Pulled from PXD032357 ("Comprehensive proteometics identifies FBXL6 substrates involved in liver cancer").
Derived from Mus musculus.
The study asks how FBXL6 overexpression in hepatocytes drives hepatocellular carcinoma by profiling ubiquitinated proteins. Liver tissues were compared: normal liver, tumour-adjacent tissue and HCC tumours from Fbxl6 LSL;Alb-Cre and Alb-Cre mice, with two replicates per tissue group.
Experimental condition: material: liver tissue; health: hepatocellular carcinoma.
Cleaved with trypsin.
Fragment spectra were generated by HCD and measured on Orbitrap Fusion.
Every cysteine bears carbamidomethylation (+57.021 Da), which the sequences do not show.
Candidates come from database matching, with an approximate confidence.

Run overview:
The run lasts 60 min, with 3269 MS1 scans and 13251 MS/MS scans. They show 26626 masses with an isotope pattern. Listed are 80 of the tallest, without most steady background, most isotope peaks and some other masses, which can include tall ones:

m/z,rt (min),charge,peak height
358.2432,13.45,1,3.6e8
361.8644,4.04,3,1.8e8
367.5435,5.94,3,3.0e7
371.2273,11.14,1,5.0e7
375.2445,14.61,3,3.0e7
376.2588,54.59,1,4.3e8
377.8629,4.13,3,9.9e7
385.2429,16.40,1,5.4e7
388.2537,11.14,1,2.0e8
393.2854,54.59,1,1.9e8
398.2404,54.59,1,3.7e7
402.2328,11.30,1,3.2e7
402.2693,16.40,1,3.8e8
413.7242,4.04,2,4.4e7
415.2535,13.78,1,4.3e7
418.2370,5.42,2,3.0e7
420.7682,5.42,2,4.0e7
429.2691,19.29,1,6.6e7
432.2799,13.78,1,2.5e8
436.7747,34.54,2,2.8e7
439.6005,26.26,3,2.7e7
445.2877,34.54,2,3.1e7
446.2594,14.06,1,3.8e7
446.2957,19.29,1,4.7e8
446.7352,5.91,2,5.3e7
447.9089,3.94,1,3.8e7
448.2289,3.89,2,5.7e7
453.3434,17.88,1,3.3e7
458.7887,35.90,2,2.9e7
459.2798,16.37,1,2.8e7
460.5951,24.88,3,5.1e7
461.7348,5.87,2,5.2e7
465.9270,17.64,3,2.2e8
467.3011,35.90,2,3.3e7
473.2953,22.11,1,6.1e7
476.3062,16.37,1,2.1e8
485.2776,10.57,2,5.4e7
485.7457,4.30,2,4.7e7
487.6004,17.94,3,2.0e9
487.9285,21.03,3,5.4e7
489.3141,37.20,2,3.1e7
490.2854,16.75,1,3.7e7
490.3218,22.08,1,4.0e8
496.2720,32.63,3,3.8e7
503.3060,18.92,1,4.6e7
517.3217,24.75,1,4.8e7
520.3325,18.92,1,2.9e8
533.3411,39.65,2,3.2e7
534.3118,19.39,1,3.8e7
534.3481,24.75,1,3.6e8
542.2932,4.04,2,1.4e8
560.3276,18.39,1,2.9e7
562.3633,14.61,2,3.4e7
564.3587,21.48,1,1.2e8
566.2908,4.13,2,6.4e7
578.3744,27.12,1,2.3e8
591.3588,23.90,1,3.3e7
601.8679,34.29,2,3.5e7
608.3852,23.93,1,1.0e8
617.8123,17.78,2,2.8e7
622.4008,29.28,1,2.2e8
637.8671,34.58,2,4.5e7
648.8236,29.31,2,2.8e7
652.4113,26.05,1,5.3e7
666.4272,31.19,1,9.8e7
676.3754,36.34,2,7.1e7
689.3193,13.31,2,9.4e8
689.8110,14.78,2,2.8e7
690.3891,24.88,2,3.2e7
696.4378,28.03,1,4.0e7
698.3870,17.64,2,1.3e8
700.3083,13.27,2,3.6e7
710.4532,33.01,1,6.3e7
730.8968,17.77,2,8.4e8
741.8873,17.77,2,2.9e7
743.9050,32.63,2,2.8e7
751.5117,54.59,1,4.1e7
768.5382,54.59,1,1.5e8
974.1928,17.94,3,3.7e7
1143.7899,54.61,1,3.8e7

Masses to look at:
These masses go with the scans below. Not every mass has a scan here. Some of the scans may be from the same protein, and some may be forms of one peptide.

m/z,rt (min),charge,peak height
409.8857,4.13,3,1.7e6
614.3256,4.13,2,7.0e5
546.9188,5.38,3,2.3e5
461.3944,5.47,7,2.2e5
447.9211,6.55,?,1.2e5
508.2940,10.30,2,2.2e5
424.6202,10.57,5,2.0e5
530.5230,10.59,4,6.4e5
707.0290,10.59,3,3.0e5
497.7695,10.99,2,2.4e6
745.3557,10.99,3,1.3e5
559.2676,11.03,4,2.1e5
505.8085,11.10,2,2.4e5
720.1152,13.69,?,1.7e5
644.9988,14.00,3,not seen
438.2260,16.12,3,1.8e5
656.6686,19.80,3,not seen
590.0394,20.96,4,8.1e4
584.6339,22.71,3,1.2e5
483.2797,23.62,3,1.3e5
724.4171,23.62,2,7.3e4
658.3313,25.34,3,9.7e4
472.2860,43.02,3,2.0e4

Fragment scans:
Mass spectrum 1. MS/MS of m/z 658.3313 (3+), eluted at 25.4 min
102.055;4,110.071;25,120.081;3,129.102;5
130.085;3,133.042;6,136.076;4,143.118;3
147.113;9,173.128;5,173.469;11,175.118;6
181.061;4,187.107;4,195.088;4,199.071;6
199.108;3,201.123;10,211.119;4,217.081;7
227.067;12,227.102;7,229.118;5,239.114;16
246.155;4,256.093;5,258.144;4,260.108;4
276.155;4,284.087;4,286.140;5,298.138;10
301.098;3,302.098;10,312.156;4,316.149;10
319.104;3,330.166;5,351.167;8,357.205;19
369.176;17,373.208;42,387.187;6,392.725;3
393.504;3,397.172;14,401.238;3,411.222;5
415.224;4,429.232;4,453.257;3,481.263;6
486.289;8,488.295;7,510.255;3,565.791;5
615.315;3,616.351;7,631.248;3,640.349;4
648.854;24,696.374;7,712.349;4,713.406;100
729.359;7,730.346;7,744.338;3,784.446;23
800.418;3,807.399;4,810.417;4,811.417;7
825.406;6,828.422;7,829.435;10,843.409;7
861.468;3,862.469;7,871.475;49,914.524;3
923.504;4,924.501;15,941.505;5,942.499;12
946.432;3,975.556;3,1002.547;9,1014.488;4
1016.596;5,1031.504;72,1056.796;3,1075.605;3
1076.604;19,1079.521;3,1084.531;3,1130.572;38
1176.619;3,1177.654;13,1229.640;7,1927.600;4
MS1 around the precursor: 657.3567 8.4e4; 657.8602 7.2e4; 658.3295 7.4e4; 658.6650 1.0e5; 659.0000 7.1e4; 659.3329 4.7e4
Best match: EDGLLDTVVCSAPQK[GG]AR (high)
Source protein: 3'-5' exoribonuclease HELZ2 (Helz2, E9QAM5)
Annotation: 102.055 a1, 133.042 immonium C(cam), 173.128 TV-CO internal, 175.118 y1, 201.123 TV internal, 217.081 a2, 227.067 b2-H2O, 229.118 LD internal, 246.155 y2, 260.108 VC internal, 284.087 b3-H2O, 286.140 DGL internal, 298.138 DTV-H2O internal, 301.098 CSA-H2O internal, 302.098 b3, 312.156 LDT-H2O internal, 316.149 DTV internal, 319.104 CSA internal, 330.166 LDT internal, 357.205 y5^2, 392.725 y6^2, 397.172 b4-H2O, 429.232 LDTV internal, 488.295 y3, 510.255 b5-H2O, 565.791 y9^2, 615.315 y16^3, 616.351 y4, 696.374 y5-NH3, 713.406 y5, 744.338 b7, 784.446 y6, 843.409 b8, 871.475 y7, 1031.504 y8, 1130.572 y9, 1229.640 y10
Further peaks fit a co-eluting peptide: HTTIFEVLPEK, charge 2, m/z 657.36; its peaks: 147.113 y1, 239.114 b2, 276.155 y2, 373.208 y3, 486.289 y4, 729.359 b6, 828.422 b7, 861.468 y7, 941.505 b8, 1075.605 y9

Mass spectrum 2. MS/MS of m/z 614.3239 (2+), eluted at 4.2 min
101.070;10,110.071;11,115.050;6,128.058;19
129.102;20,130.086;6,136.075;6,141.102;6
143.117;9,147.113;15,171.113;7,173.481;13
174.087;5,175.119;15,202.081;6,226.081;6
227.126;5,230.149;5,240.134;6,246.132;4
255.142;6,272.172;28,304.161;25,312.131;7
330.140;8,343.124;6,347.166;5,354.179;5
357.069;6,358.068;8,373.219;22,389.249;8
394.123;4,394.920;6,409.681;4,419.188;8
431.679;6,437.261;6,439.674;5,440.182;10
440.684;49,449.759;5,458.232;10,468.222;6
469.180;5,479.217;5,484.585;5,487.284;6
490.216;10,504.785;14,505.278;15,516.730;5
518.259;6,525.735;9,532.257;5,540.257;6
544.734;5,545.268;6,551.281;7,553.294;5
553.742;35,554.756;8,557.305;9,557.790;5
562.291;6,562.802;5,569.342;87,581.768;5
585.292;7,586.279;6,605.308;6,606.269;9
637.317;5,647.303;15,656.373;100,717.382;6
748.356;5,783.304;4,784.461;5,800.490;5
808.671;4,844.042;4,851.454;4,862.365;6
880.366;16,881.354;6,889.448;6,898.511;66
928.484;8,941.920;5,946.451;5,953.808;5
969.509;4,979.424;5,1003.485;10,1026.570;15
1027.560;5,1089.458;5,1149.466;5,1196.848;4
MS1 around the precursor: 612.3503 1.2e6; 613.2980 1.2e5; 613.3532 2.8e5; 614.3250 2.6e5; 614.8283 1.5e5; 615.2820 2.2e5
Best match: NSQK[GG]SPVTPR (high)
Source protein: SH3 domain-containing protein 19 (Sh3d19, A0A571BEF4)
Annotation: 101.070 immonium Q, 174.087 a2, 175.119 y1, 202.081 b2, 255.142 y2-NH3, 272.172 y2, 312.131 b3-H2O, 330.140 b3, 373.219 y3, 449.759 y7^2, 504.785 y8-H2O^2, 505.278 y8-NH3^2, 545.268 SQK[GG]S internal, 557.305 y9^2, 569.342 y5, 656.373 y6, 898.511 y7, 1026.570 y8

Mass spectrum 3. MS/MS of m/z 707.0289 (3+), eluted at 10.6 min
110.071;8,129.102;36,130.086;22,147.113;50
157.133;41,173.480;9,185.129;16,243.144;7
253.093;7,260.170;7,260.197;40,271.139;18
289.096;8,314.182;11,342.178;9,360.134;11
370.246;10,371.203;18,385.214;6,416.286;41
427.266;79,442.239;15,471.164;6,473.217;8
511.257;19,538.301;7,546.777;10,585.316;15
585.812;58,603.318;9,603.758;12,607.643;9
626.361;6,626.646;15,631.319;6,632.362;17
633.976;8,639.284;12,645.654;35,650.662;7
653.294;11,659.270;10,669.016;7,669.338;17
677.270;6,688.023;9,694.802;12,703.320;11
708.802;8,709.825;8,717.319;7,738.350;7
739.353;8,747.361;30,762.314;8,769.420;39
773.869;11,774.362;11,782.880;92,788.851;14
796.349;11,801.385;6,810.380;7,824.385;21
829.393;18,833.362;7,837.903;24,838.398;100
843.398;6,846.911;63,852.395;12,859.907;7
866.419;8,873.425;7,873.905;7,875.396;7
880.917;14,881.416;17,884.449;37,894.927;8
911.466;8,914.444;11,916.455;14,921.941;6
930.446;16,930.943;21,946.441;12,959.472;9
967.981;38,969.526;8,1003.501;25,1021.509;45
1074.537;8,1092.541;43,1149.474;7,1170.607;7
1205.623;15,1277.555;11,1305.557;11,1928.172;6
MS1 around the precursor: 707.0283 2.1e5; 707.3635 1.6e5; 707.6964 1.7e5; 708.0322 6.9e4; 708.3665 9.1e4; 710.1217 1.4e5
Best match: LAK[GG]QACQLAHDHTDGVIK (high)
Source protein: Cytochrome P450 4A10 (Cyp4a10, O88833)
Annotation: 110.071 immonium H, 129.102 y1-H2O, 130.086 y1-NH3, 147.113 y1, 157.133 a2, 185.129 b2, 253.093 HD internal, 260.197 y2, 289.096 CQ internal, 314.182 AK[GG] internal, 360.134 QAC internal, 371.203 K[GG]Q internal, 385.214 y7^2, 416.286 y4, 427.266 b3, 442.239 AK[GG]Q internal, 473.217 ACQL internal, 511.257 y9^2, 538.301 b4-NH3, 546.777 y10^2, 603.318 y11^2, 626.361 b5, 632.362 y6, 645.654 y16^3, 669.338 y17^3, 738.350 y13-H2O^2, 747.361 y13^2, 769.420 y7, 773.869 y14-H2O^2, 774.362 y14-NH3^2, 782.880 y14^2, 837.903 y15-H2O^2, 838.398 y15-NH3^2, 843.398 b14-H2O^2, 846.911 y15^2, 852.395 b14^2, 880.917 b15^2, 881.416 b15^2 isotope, 884.449 y8, 914.444 b7, 921.941 b16-NH3^2, 930.446 b16^2, 930.943 b16^2 isotope, 959.472 y16-NH3^2, 967.981 y16^2, 1003.501 y17^2, 1021.509 y9, 1074.537 y10-H2O, 1092.541 y10, 1205.623 y11

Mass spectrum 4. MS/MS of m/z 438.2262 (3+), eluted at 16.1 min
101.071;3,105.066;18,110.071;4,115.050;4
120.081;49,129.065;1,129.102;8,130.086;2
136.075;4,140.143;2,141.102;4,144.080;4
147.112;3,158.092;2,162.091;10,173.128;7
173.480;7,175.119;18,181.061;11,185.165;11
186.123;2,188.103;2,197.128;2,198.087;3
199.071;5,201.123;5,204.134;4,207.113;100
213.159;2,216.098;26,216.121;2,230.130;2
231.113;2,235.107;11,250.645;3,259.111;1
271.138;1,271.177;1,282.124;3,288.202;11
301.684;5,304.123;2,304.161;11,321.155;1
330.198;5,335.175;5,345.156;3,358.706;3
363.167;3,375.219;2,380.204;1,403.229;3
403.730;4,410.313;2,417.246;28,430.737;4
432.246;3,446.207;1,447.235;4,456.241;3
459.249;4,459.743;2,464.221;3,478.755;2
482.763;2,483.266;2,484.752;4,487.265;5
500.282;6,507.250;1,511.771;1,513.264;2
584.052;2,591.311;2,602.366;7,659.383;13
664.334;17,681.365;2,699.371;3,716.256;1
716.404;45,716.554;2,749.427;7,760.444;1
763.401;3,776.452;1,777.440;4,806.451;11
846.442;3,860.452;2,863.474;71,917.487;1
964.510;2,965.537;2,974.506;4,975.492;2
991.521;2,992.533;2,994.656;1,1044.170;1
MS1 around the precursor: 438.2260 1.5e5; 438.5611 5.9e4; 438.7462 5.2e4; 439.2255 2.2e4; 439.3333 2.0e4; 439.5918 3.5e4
Best match: SFSQFGK[GG]LER (high)
Source protein: Heterogeneous nuclear ribonucleoprotein Q (Syncrip, Q7TMK9)
Annotation: 101.071 immonium Q, 120.081 immonium F, 158.092 y1-NH3, 175.119 y1, 188.103 SQ-CO internal, 198.087 SQ-H2O internal, 207.113 a2, 216.098 SQ internal, 235.107 b2, 304.161 y2, 330.198 y4^2, 345.156 FSQ-H2O internal, 358.706 y5^2, 363.167 FSQ internal, 417.246 y3, 447.235 FGK[GG] internal, 487.265 y7-H2O^2, 659.383 y4, 699.371 y5-NH3, 716.404 y5, 846.442 y6-NH3, 863.474 y6, 974.506 y7-NH3

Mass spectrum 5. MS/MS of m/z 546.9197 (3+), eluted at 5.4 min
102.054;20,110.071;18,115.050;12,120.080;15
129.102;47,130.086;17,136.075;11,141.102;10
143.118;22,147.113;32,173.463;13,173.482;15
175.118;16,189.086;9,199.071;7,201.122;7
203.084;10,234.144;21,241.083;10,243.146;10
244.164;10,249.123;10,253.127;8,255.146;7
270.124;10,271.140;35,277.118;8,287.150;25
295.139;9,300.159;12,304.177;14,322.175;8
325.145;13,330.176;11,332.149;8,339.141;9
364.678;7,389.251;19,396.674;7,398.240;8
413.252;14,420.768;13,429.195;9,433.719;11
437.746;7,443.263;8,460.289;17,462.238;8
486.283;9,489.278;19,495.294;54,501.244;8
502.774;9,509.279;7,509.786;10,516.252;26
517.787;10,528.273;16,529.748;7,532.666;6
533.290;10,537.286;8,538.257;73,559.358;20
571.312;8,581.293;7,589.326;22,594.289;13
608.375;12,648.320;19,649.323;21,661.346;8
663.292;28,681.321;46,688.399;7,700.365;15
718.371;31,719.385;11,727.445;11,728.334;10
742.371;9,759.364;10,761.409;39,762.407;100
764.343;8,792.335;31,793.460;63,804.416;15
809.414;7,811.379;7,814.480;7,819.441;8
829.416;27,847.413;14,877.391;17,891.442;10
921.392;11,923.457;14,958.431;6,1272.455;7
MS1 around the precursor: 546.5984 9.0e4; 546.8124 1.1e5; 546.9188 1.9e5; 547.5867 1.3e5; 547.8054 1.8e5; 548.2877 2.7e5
Best match: FRPDM[Oxidation]EEEEAK[GG]K (high)
Source protein: Proteasome subunit beta type-7 (Psmb7, P70195)
Annotation: 102.054 immonium E, 120.080 immonium F, 129.102 y1-H2O, 130.086 y1-NH3, 147.113 y1, 201.122 b3^2, 287.150 b2-NH3, 304.177 b2, 332.149 b5^2, 389.251 y2, 396.674 b6^2, 443.263 y3-NH3, 460.289 y3, 516.252 b4, 571.312 y4-H2O, 589.326 y4, 663.292 b5, 700.365 y5-H2O, 718.371 y5, 728.334 b6-CH4SO, 764.343 a6, 792.335 b6, 829.416 y6-H2O, 847.413 y6, 921.392 b7, 958.431 y7-H2O

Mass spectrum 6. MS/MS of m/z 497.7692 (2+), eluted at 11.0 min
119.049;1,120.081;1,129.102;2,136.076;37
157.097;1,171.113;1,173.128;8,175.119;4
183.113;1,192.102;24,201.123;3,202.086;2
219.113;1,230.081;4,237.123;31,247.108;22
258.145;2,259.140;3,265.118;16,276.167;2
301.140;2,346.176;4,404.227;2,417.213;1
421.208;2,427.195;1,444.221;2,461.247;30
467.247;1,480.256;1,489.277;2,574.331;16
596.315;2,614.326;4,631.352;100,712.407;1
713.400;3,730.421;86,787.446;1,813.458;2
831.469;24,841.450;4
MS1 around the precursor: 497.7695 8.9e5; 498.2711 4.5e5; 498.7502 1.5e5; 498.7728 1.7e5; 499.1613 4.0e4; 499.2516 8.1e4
Best match: YTVGLGQTR (high)
Source protein: Hydroxymethylglutaryl-CoA synthase, mitochondrial (Hmgcs2, P54869)
Annotation: 129.102 VG-CO internal, 136.076 immonium Y, 157.097 VG internal, 171.113 GL internal, 173.128 TV-CO internal, 175.119 y1, 183.113 TV-H2O internal, 201.123 TV internal, 237.123 a2, 247.108 b2-H2O, 258.145 TVG internal, 259.140 y2-NH3, 265.118 b2, 276.167 y2, 346.176 b3-H2O, 404.227 y3, 421.208 b4, 444.221 y4-NH3, 461.247 y4, 574.331 y5, 614.326 y6-NH3, 631.352 y6, 712.407 y7-H2O, 713.400 y7-NH3, 730.421 y7, 813.458 y8-H2O, 831.469 y8

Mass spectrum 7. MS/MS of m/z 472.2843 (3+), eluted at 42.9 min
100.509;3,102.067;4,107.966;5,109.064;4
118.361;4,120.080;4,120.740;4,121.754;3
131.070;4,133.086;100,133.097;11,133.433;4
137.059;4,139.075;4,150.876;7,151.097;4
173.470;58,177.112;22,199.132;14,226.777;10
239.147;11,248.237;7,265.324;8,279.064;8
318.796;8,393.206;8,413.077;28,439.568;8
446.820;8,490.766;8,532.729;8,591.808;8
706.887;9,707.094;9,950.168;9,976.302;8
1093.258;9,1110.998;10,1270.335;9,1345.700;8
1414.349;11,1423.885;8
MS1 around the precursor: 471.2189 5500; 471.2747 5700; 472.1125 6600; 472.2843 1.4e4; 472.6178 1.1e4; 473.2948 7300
Best match: unassigned

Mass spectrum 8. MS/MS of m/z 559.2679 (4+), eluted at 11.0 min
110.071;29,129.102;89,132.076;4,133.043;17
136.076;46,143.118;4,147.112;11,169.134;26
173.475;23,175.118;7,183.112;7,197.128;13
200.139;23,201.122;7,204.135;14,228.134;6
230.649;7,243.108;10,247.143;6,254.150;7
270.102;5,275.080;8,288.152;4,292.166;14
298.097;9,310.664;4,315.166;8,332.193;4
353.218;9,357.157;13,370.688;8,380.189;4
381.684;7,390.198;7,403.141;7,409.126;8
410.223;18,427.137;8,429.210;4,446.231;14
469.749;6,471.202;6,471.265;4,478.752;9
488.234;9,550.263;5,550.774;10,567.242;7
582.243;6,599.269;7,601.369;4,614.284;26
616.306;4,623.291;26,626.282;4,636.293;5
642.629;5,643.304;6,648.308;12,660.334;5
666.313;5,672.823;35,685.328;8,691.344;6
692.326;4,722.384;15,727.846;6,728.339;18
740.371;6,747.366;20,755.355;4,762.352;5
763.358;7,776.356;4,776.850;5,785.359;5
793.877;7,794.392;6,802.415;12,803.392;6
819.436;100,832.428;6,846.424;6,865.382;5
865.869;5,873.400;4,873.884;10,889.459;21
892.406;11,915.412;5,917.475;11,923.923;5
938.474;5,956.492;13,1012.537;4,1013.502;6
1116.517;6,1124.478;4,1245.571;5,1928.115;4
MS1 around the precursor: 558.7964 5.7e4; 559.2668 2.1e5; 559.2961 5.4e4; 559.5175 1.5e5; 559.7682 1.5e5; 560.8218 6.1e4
Best match: YKPVCNQVECHPYLNQGK (high)
Source protein: Estradiol 17 beta-dehydrogenase 5 (Akr1c6, P70694)
Annotation: 110.071 immonium H, 129.102 y1-H2O, 133.043 immonium C(cam), 136.076 immonium Y, 147.112 y1, 169.134 PV-CO internal, 197.128 PV internal, 200.139 QV-CO internal, 204.135 y2, 228.134 QV internal, 243.108 NQ internal, 270.102 CH-CO internal, 275.080 CN internal, 292.166 b2, 298.097 CH internal, 315.166 y3-NH3, 332.193 y3, 357.157 PVC internal, 381.684 b6^2, 403.141 CNQ internal, 409.126 ECH-H2O internal, 410.223 y7^2, 427.137 ECH internal, 429.210 y4-NH3, 446.231 y4, 471.202 PVCN internal, 471.265 b4-NH3, 478.752 y8^2, 550.263 y9-NH3^2, 614.284 y10-H2O^2, 616.306 PYLNQ internal, 623.291 y10^2, 648.308 b5, 672.823 y11^2, 722.384 y6, 727.846 y12-H2O^2, 728.339 y12-NH3^2, 762.352 b6, 785.359 y13-NH3^2, 793.877 y13^2, 802.415 y7-NH3, 819.436 y7, 865.382 y14-NH3^2, 873.400 b7-NH3, 873.884 y14^2, 956.492 y8, 1116.517 y9, 1245.571 y10

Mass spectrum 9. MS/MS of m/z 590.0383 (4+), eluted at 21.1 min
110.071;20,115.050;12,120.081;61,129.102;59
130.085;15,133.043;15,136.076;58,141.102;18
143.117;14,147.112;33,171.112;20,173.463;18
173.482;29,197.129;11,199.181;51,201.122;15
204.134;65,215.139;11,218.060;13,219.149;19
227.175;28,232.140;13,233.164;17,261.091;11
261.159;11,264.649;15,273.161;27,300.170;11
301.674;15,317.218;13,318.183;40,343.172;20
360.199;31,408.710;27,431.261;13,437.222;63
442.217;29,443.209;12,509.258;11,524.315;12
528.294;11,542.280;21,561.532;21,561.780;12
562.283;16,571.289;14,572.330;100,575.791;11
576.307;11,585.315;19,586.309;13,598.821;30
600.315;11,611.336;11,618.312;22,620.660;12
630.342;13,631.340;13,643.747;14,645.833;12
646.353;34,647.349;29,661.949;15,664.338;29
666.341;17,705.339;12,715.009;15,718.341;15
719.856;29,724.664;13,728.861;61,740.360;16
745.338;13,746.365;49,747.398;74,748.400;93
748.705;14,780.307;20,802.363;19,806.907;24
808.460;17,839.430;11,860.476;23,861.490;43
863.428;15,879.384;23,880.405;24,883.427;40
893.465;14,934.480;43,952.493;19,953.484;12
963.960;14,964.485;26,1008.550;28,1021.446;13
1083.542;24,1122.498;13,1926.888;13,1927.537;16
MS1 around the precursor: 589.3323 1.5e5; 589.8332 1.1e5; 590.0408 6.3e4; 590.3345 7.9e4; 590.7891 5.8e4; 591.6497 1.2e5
Best match: RGEK[GG]CGVEMLSLHDAENIGK (high)
Source protein: Long-chain-fatty-acid--CoA ligase 5 (Acsl5, Q8JZR0)
Annotation: 110.071 immonium H, 129.102 y1-H2O, 130.085 y1-NH3, 133.043 immonium C(cam), 147.112 y1, 204.134 y2, 317.218 y3, 343.172 b3, 431.261 y4, 442.217 y8^2, 542.280 y10^2, 585.315 b4, 598.821 y11^2, 631.340 y6, 664.338 y12^2, 719.856 y13-H2O^2, 728.861 y13^2, 745.338 b5, 746.365 y7, 802.363 b6, 806.907 y15^2, 883.427 y8, 1083.542 y10, 1926.888 b16

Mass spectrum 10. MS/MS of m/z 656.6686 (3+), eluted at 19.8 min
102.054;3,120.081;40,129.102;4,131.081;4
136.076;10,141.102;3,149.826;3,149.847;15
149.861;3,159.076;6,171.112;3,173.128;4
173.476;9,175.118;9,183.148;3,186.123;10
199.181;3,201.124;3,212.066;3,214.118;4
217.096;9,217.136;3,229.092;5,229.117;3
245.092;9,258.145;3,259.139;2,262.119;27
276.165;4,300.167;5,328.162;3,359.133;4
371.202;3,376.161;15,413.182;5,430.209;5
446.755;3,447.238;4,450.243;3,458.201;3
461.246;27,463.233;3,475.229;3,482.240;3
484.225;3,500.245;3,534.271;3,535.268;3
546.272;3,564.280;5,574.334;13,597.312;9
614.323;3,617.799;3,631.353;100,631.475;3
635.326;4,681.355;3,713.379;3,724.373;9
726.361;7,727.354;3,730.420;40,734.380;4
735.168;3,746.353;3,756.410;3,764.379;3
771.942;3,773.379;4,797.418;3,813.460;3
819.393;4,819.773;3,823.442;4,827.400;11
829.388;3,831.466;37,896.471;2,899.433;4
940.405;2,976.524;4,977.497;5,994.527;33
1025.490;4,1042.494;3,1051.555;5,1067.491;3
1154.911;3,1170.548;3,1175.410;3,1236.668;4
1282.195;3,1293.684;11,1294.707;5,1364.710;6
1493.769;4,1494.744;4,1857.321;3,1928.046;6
Against scan 6, this peptide measures about 973.46 Da heavier. The peaks in common include scan 6's y1, y2, y4, y5, y6, y7 and y8.
Best match: FNNVEAGK[GG]YTVGLGQTR (high)
Source protein: Hydroxymethylglutaryl-CoA synthase, mitochondrial (Hmgcs2, P54869)
Annotation: 102.054 immonium E, 120.081 immonium F, 136.076 immonium Y, 171.112 GL internal, 173.128 TV-CO internal, 175.118 y1, 186.123 NV-CO internal, 201.124 TV internal, 214.118 NV internal, 229.092 NN internal, 229.117 VE internal, 245.092 b2-NH3, 258.145 TVG internal, 259.139 y2-NH3, 262.119 b2, 276.165 y2, 300.167 GK[GG] internal, 328.162 NNV internal, 359.133 b3-NH3, 371.202 AGK[GG] internal, 376.161 b3, 447.238 a4, 458.201 b4-NH3, 461.246 y4, 475.229 b4, 500.245 EAGK[GG] internal, 564.280 GK[GG]YT internal, 574.334 y5, 614.323 y6-NH3, 631.353 y6, 730.420 y7, 813.460 y8-H2O, 831.466 y8, 976.524 y9-H2O, 977.497 y9-NH3, 994.527 y9, 1236.668 y10, 1293.684 y11, 1364.710 y12, 1493.769 y13

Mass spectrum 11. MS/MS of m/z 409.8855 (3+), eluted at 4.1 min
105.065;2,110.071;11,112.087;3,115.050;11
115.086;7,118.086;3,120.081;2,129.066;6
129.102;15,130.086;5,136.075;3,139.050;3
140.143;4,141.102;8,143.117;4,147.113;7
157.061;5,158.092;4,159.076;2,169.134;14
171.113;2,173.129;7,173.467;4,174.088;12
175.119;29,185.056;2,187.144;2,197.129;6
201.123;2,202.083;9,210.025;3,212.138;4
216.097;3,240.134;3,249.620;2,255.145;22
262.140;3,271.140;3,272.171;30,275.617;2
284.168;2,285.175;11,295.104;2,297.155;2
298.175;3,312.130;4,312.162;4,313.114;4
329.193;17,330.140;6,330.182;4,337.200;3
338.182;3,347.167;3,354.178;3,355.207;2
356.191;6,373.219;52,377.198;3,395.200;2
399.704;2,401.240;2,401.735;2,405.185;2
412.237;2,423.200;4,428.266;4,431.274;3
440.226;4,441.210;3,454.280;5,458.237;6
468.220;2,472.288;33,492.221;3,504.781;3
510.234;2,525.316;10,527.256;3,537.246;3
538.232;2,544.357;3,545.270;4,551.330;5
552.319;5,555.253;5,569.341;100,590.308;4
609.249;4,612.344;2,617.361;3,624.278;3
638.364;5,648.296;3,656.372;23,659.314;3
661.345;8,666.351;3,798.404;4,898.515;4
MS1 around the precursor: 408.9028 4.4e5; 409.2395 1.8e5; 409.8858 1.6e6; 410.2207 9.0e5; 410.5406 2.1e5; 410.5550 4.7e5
Same neutral mass as scan 2, in a different charge state and at about the same time. Recurring here: scan 2's b2, b3, y1, y2, y3, y5, y6 and y7.
Best match: NSQK[GG]SPVTPR (high)
Source protein: SH3 domain-containing protein 19 (Sh3d19, A0A571BEF4)
Annotation: 112.087 immonium R-NH3, 158.092 y1-NH3, 169.134 PV-CO internal, 173.129 VT-CO internal, 174.088 a2, 175.119 y1, 185.056 b2-NH3, 197.129 PV internal, 201.123 VT internal, 202.083 b2, 216.097 SQ internal, 255.145 y2-NH3, 272.171 y2, 285.175 y5^2, 298.175 PVT internal, 312.130 b3-H2O, 313.114 b3-NH3, 330.140 b3, 355.207 y3-H2O, 356.191 y3-NH3, 373.219 y3, 440.226 SQK[GG]-H2O internal, 454.280 y4-H2O, 458.237 SQK[GG] internal, 472.288 y4, 504.781 y8-H2O^2, 545.270 SQK[GG]S internal, 551.330 y5-H2O, 552.319 y5-NH3, 555.253 b4-NH3, 569.341 y5, 638.364 y6-H2O, 656.372 y6, 659.314 b5, 898.515 y7

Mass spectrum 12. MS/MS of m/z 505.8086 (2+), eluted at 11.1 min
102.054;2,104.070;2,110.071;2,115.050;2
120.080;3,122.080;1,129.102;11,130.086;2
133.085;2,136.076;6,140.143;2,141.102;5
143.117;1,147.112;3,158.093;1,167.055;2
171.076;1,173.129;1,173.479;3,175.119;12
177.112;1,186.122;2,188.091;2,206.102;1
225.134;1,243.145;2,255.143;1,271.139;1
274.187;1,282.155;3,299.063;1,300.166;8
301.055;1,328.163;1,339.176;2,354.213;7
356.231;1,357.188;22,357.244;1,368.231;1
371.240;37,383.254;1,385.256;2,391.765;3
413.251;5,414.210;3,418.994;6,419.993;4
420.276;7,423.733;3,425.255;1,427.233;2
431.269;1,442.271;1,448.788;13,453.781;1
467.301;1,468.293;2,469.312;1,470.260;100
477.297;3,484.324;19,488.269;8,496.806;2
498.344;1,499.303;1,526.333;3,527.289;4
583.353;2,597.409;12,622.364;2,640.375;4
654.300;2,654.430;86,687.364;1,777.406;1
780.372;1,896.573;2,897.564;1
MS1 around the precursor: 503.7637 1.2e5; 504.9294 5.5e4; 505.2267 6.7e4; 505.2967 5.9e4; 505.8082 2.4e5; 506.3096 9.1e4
Best match: GGK[GG]GLLPVR (high)
Source protein: Insulin receptor (Insr, P15208) (or a close relative)
Annotation: 115.050 b2, 158.093 y1-NH3, 175.119 y1, 255.143 b5-H2O^2, 274.187 y2, 300.166 GK[GG] internal, 339.176 b3-H2O, 354.213 y3-NH3, 357.188 b3, 371.240 y3, 413.251 K[GG]GL internal, 414.210 b4, 448.788 y7^2, 467.301 y4-NH3, 477.297 y8^2, 484.324 y4, 496.806 prec-H2O^2, 526.333 K[GG]GLL internal, 527.289 b5, 597.409 y5, 622.364 b6-H2O, 640.375 b6, 654.430 y6, 896.573 y7

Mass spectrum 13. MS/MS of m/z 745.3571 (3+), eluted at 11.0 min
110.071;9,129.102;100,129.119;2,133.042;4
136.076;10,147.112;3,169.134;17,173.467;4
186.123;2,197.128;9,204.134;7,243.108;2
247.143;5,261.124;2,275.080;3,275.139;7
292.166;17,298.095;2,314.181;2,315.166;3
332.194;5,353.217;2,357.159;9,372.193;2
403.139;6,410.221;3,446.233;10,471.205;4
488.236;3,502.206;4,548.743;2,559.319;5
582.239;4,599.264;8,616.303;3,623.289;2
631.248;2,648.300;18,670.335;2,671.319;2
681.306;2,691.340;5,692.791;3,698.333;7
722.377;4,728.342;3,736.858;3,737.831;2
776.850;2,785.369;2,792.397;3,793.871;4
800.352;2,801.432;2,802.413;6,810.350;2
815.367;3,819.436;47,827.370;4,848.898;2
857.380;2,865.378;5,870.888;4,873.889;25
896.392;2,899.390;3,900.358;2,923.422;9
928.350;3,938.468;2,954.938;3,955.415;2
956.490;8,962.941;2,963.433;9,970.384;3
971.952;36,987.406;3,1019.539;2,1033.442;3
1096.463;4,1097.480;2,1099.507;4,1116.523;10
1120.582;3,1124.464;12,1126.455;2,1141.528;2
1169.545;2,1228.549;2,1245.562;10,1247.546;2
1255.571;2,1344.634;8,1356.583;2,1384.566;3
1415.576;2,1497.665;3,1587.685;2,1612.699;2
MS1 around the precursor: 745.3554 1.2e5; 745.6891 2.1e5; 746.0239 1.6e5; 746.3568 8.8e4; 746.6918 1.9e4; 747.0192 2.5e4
The same neutral mass as scan 8, at another charge and at about the same time. The peaks in common include that scan's y7, y7^2, y8, y9, y10, y10^2, y13^2 and y14^2.
Best match: YKPVCNQVECHPYLNQGK (high)
Source protein: Estradiol 17 beta-dehydrogenase 5 (Akr1c6, P70694)
Annotation: 110.071 immonium H, 129.102 y1-H2O, 133.042 immonium C(cam), 136.076 immonium Y, 147.112 y1, 169.134 PV-CO internal, 186.123 y2-H2O, 197.128 PV internal, 204.134 y2, 243.108 NQ internal, 261.124 PY internal, 275.080 CN internal, 275.139 b2-NH3, 292.166 b2, 298.095 CH internal, 314.181 y3-H2O, 315.166 y3-NH3, 332.194 y3, 357.159 PVC internal, 372.193 b3-NH3, 403.139 CNQ internal, 410.221 y7^2, 446.233 y4, 502.206 VCNQ internal, 559.319 y5, 599.264 PVCNQ internal, 623.289 y10^2, 648.300 y16^3, 698.333 PVCNQV internal, 722.377 y6, 728.342 y12-NH3^2, 736.858 y12^2, 785.369 y13-NH3^2, 793.871 y13^2, 802.413 y7-NH3, 819.436 y7, 865.378 y14-NH3^2, 873.889 y14^2, 923.422 y15^2, 956.490 y8, 962.941 y16-H2O^2, 963.433 y16-NH3^2, 971.952 y16^2, 1099.507 y9-NH3, 1116.523 y9, 1228.549 y10-NH3, 1245.562 y10, 1344.634 y11

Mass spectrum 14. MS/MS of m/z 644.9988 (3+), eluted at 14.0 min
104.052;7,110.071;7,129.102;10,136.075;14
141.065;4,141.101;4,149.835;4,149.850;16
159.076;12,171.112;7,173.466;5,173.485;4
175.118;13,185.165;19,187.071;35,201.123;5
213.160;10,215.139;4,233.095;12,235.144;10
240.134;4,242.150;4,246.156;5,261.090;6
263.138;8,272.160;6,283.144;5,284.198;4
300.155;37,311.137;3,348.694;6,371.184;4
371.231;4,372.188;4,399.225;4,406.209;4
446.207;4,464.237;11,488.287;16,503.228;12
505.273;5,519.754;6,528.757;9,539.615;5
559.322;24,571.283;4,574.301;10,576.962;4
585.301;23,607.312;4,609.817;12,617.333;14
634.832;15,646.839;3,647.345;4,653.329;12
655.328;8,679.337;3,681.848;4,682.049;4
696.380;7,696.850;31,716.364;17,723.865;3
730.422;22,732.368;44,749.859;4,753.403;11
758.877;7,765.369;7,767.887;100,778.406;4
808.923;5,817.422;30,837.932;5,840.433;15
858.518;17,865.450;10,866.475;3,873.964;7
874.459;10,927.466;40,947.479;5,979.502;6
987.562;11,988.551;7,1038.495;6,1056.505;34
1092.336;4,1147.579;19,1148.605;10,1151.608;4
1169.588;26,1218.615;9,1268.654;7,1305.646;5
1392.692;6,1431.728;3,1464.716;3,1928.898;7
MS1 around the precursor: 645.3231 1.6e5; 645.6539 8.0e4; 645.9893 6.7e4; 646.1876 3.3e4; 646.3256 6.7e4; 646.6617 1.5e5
Best match: GELVAASSACEKLEK[GG]AR (high)
Source protein: Microtubule-associated tumor suppressor 1 homolog (Mtus1, Q5HZI1)
Annotation: 159.076 a2, 171.112 VA internal, 175.118 y1, 185.165 LV-CO internal, 187.071 b2, 213.160 LV internal, 242.150 VAA internal, 246.156 y2, 272.160 a3, 284.198 LVA internal, 300.155 b3, 371.231 a4, 372.188 EK[GG] internal, 399.225 b4, 574.301 y8^2, 609.817 y9^2, 617.333 y4, 653.329 y10^2, 696.850 y11^2, 730.422 y5, 732.368 y12^2, 758.877 y13-H2O^2, 767.887 y13^2, 817.422 y14^2, 858.518 y6, 865.450 y15-NH3^2, 873.964 y15^2, 874.459 y15^2 isotope, 987.562 y7, 1147.579 y8, 1218.615 y9, 1305.646 y10, 1392.692 y11

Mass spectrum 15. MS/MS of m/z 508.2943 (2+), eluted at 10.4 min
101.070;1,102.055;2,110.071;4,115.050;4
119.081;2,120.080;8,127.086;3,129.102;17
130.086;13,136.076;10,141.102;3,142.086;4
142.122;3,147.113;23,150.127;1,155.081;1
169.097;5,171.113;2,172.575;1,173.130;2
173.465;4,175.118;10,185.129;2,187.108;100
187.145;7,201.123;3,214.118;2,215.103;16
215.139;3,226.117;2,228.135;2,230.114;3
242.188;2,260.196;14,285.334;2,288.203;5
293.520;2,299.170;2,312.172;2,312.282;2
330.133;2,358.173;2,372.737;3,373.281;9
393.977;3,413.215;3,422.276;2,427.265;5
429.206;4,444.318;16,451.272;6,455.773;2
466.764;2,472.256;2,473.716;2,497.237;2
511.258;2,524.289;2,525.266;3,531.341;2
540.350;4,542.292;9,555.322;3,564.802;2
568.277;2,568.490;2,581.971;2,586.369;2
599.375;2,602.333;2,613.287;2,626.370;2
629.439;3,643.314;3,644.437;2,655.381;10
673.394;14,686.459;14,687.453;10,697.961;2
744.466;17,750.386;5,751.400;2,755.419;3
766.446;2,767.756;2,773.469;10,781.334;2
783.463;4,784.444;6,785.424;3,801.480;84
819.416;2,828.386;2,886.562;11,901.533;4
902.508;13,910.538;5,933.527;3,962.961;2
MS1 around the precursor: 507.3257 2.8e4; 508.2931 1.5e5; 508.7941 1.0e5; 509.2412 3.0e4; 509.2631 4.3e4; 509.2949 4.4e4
Best match: DVDK[GG]ALLK (high)
Source protein: Hydroxymethylglutaryl-CoA synthase, mitochondrial (Hmgcs2, P54869)
Annotation: 129.102 y1-H2O, 130.086 y1-NH3, 147.113 y1, 185.129 AL internal, 187.108 a2, 215.103 b2, 242.188 y2-H2O, 260.196 y2, 330.133 b3, 358.173 DK[GG] internal, 373.281 y3, 427.265 K[GG]AL internal, 444.318 y4, 540.350 K[GG]ALL internal, 542.292 DK[GG]AL internal, 643.314 b5, 686.459 y5, 783.463 y6-H2O, 784.444 y6-NH3, 801.480 y6

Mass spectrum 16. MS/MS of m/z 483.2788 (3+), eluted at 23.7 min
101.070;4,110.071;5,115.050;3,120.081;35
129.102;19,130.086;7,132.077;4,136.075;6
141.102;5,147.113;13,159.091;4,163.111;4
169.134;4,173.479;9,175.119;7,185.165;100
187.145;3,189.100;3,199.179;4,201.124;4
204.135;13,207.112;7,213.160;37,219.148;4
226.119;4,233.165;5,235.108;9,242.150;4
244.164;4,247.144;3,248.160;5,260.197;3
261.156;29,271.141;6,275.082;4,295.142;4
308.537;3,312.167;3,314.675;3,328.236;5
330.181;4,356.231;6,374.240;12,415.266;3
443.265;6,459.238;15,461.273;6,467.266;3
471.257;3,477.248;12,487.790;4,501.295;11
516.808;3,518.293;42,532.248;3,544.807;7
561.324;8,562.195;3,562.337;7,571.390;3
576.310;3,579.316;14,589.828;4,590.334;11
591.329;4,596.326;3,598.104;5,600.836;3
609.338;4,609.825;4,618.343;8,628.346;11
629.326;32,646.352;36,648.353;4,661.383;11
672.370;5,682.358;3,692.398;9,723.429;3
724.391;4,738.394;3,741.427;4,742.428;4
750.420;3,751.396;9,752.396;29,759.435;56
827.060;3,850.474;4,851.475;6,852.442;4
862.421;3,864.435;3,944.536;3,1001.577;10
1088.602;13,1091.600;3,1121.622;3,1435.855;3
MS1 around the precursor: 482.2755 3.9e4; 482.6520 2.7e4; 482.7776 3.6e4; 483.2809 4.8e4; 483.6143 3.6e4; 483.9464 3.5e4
Best match: LVFSK[GG]IQGSLGGK (high)
Source protein: Long-chain-fatty-acid--CoA ligase 5 (Acsl5, Q8JZR0)
Annotation: 101.070 immonium Q, 115.050 GG internal, 120.081 immonium F, 129.102 y1-H2O, 130.086 y1-NH3, 147.113 y1, 185.165 a2, 201.124 SL internal, 204.135 y2, 207.112 FS-CO internal, 213.160 b2, 219.148 VF-CO internal, 235.108 FS internal, 242.150 IQ internal, 247.144 VF internal, 261.156 y3, 314.675 y7-H2O^2, 356.231 y4-H2O, 374.240 y4, 443.265 y5-H2O, 459.238 FSK[GG]-H2O internal, 461.273 y5, 477.248 FSK[GG] internal, 501.295 y9^2, 518.293 y6, 544.807 y10^2, 576.310 VFSK[GG] internal, 590.334 FSK[GG]I internal, 609.338 y11-H2O^2, 609.825 y11-NH3^2, 618.343 y11^2, 628.346 y7-H2O, 629.326 y7-NH3, 646.352 y7, 672.370 b5-NH3, 741.427 y8-H2O, 759.435 y8, 1001.577 y9, 1088.602 y10

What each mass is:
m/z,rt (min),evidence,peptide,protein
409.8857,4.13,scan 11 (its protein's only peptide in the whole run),NSQK[GG]SPVTPR,Sh3d19 (rests on one peptide)
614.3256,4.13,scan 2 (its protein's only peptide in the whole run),NSQK[GG]SPVTPR,Sh3d19 (rests on one peptide)
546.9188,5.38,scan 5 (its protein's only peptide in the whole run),FRPDM[Oxidation]EEEEAK[GG]K,Psmb7 (rests on one peptide)
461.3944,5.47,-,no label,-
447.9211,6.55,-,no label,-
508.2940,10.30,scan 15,DVDK[GG]ALLK,Hmgcs2
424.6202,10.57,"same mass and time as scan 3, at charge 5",LAK[GG]QACQLAHDHTDGVIK,Cyp4a10
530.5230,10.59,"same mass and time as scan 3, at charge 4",LAK[GG]QACQLAHDHTDGVIK,Cyp4a10
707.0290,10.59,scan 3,LAK[GG]QACQLAHDHTDGVIK,Cyp4a10
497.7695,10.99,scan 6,YTVGLGQTR,Hmgcs2
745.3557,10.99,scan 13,YKPVCNQVECHPYLNQGK,Akr1c6
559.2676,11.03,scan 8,YKPVCNQVECHPYLNQGK,Akr1c6
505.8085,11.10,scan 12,GGK[GG]GLLPVR,Insr (or a close relative)
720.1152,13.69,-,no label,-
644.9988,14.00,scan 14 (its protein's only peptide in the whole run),GELVAASSACEKLEK[GG]AR,Mtus1 (rests on one peptide)
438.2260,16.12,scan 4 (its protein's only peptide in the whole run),SFSQFGK[GG]LER,Syncrip (rests on one peptide)
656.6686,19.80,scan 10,FNNVEAGK[GG]YTVGLGQTR,Hmgcs2
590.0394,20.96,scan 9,RGEK[GG]CGVEMLSLHDAENIGK,Acsl5
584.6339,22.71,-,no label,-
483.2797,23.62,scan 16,LVFSK[GG]IQGSLGGK,Acsl5
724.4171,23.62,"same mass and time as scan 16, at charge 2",LVFSK[GG]IQGSLGGK,Acsl5
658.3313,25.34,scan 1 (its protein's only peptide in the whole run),EDGLLDTVVCSAPQK[GG]AR,Helz2 (rests on one peptide)
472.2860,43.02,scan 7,no label,-

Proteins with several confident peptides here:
- Scans 6, 10 and 15: 3 peptides of Hydroxymethylglutaryl-CoA synthase, mitochondrial (Hmgcs2, P54869). These scans cover residues 76-92 and 351-358 of its 508 residues.
- Scans 9 and 16: 2 peptides of Long-chain-fatty-acid--CoA ligase 5 (Acsl5, Q8JZR0). These scans cover residues 222-241 and 400-412 of its 683 residues.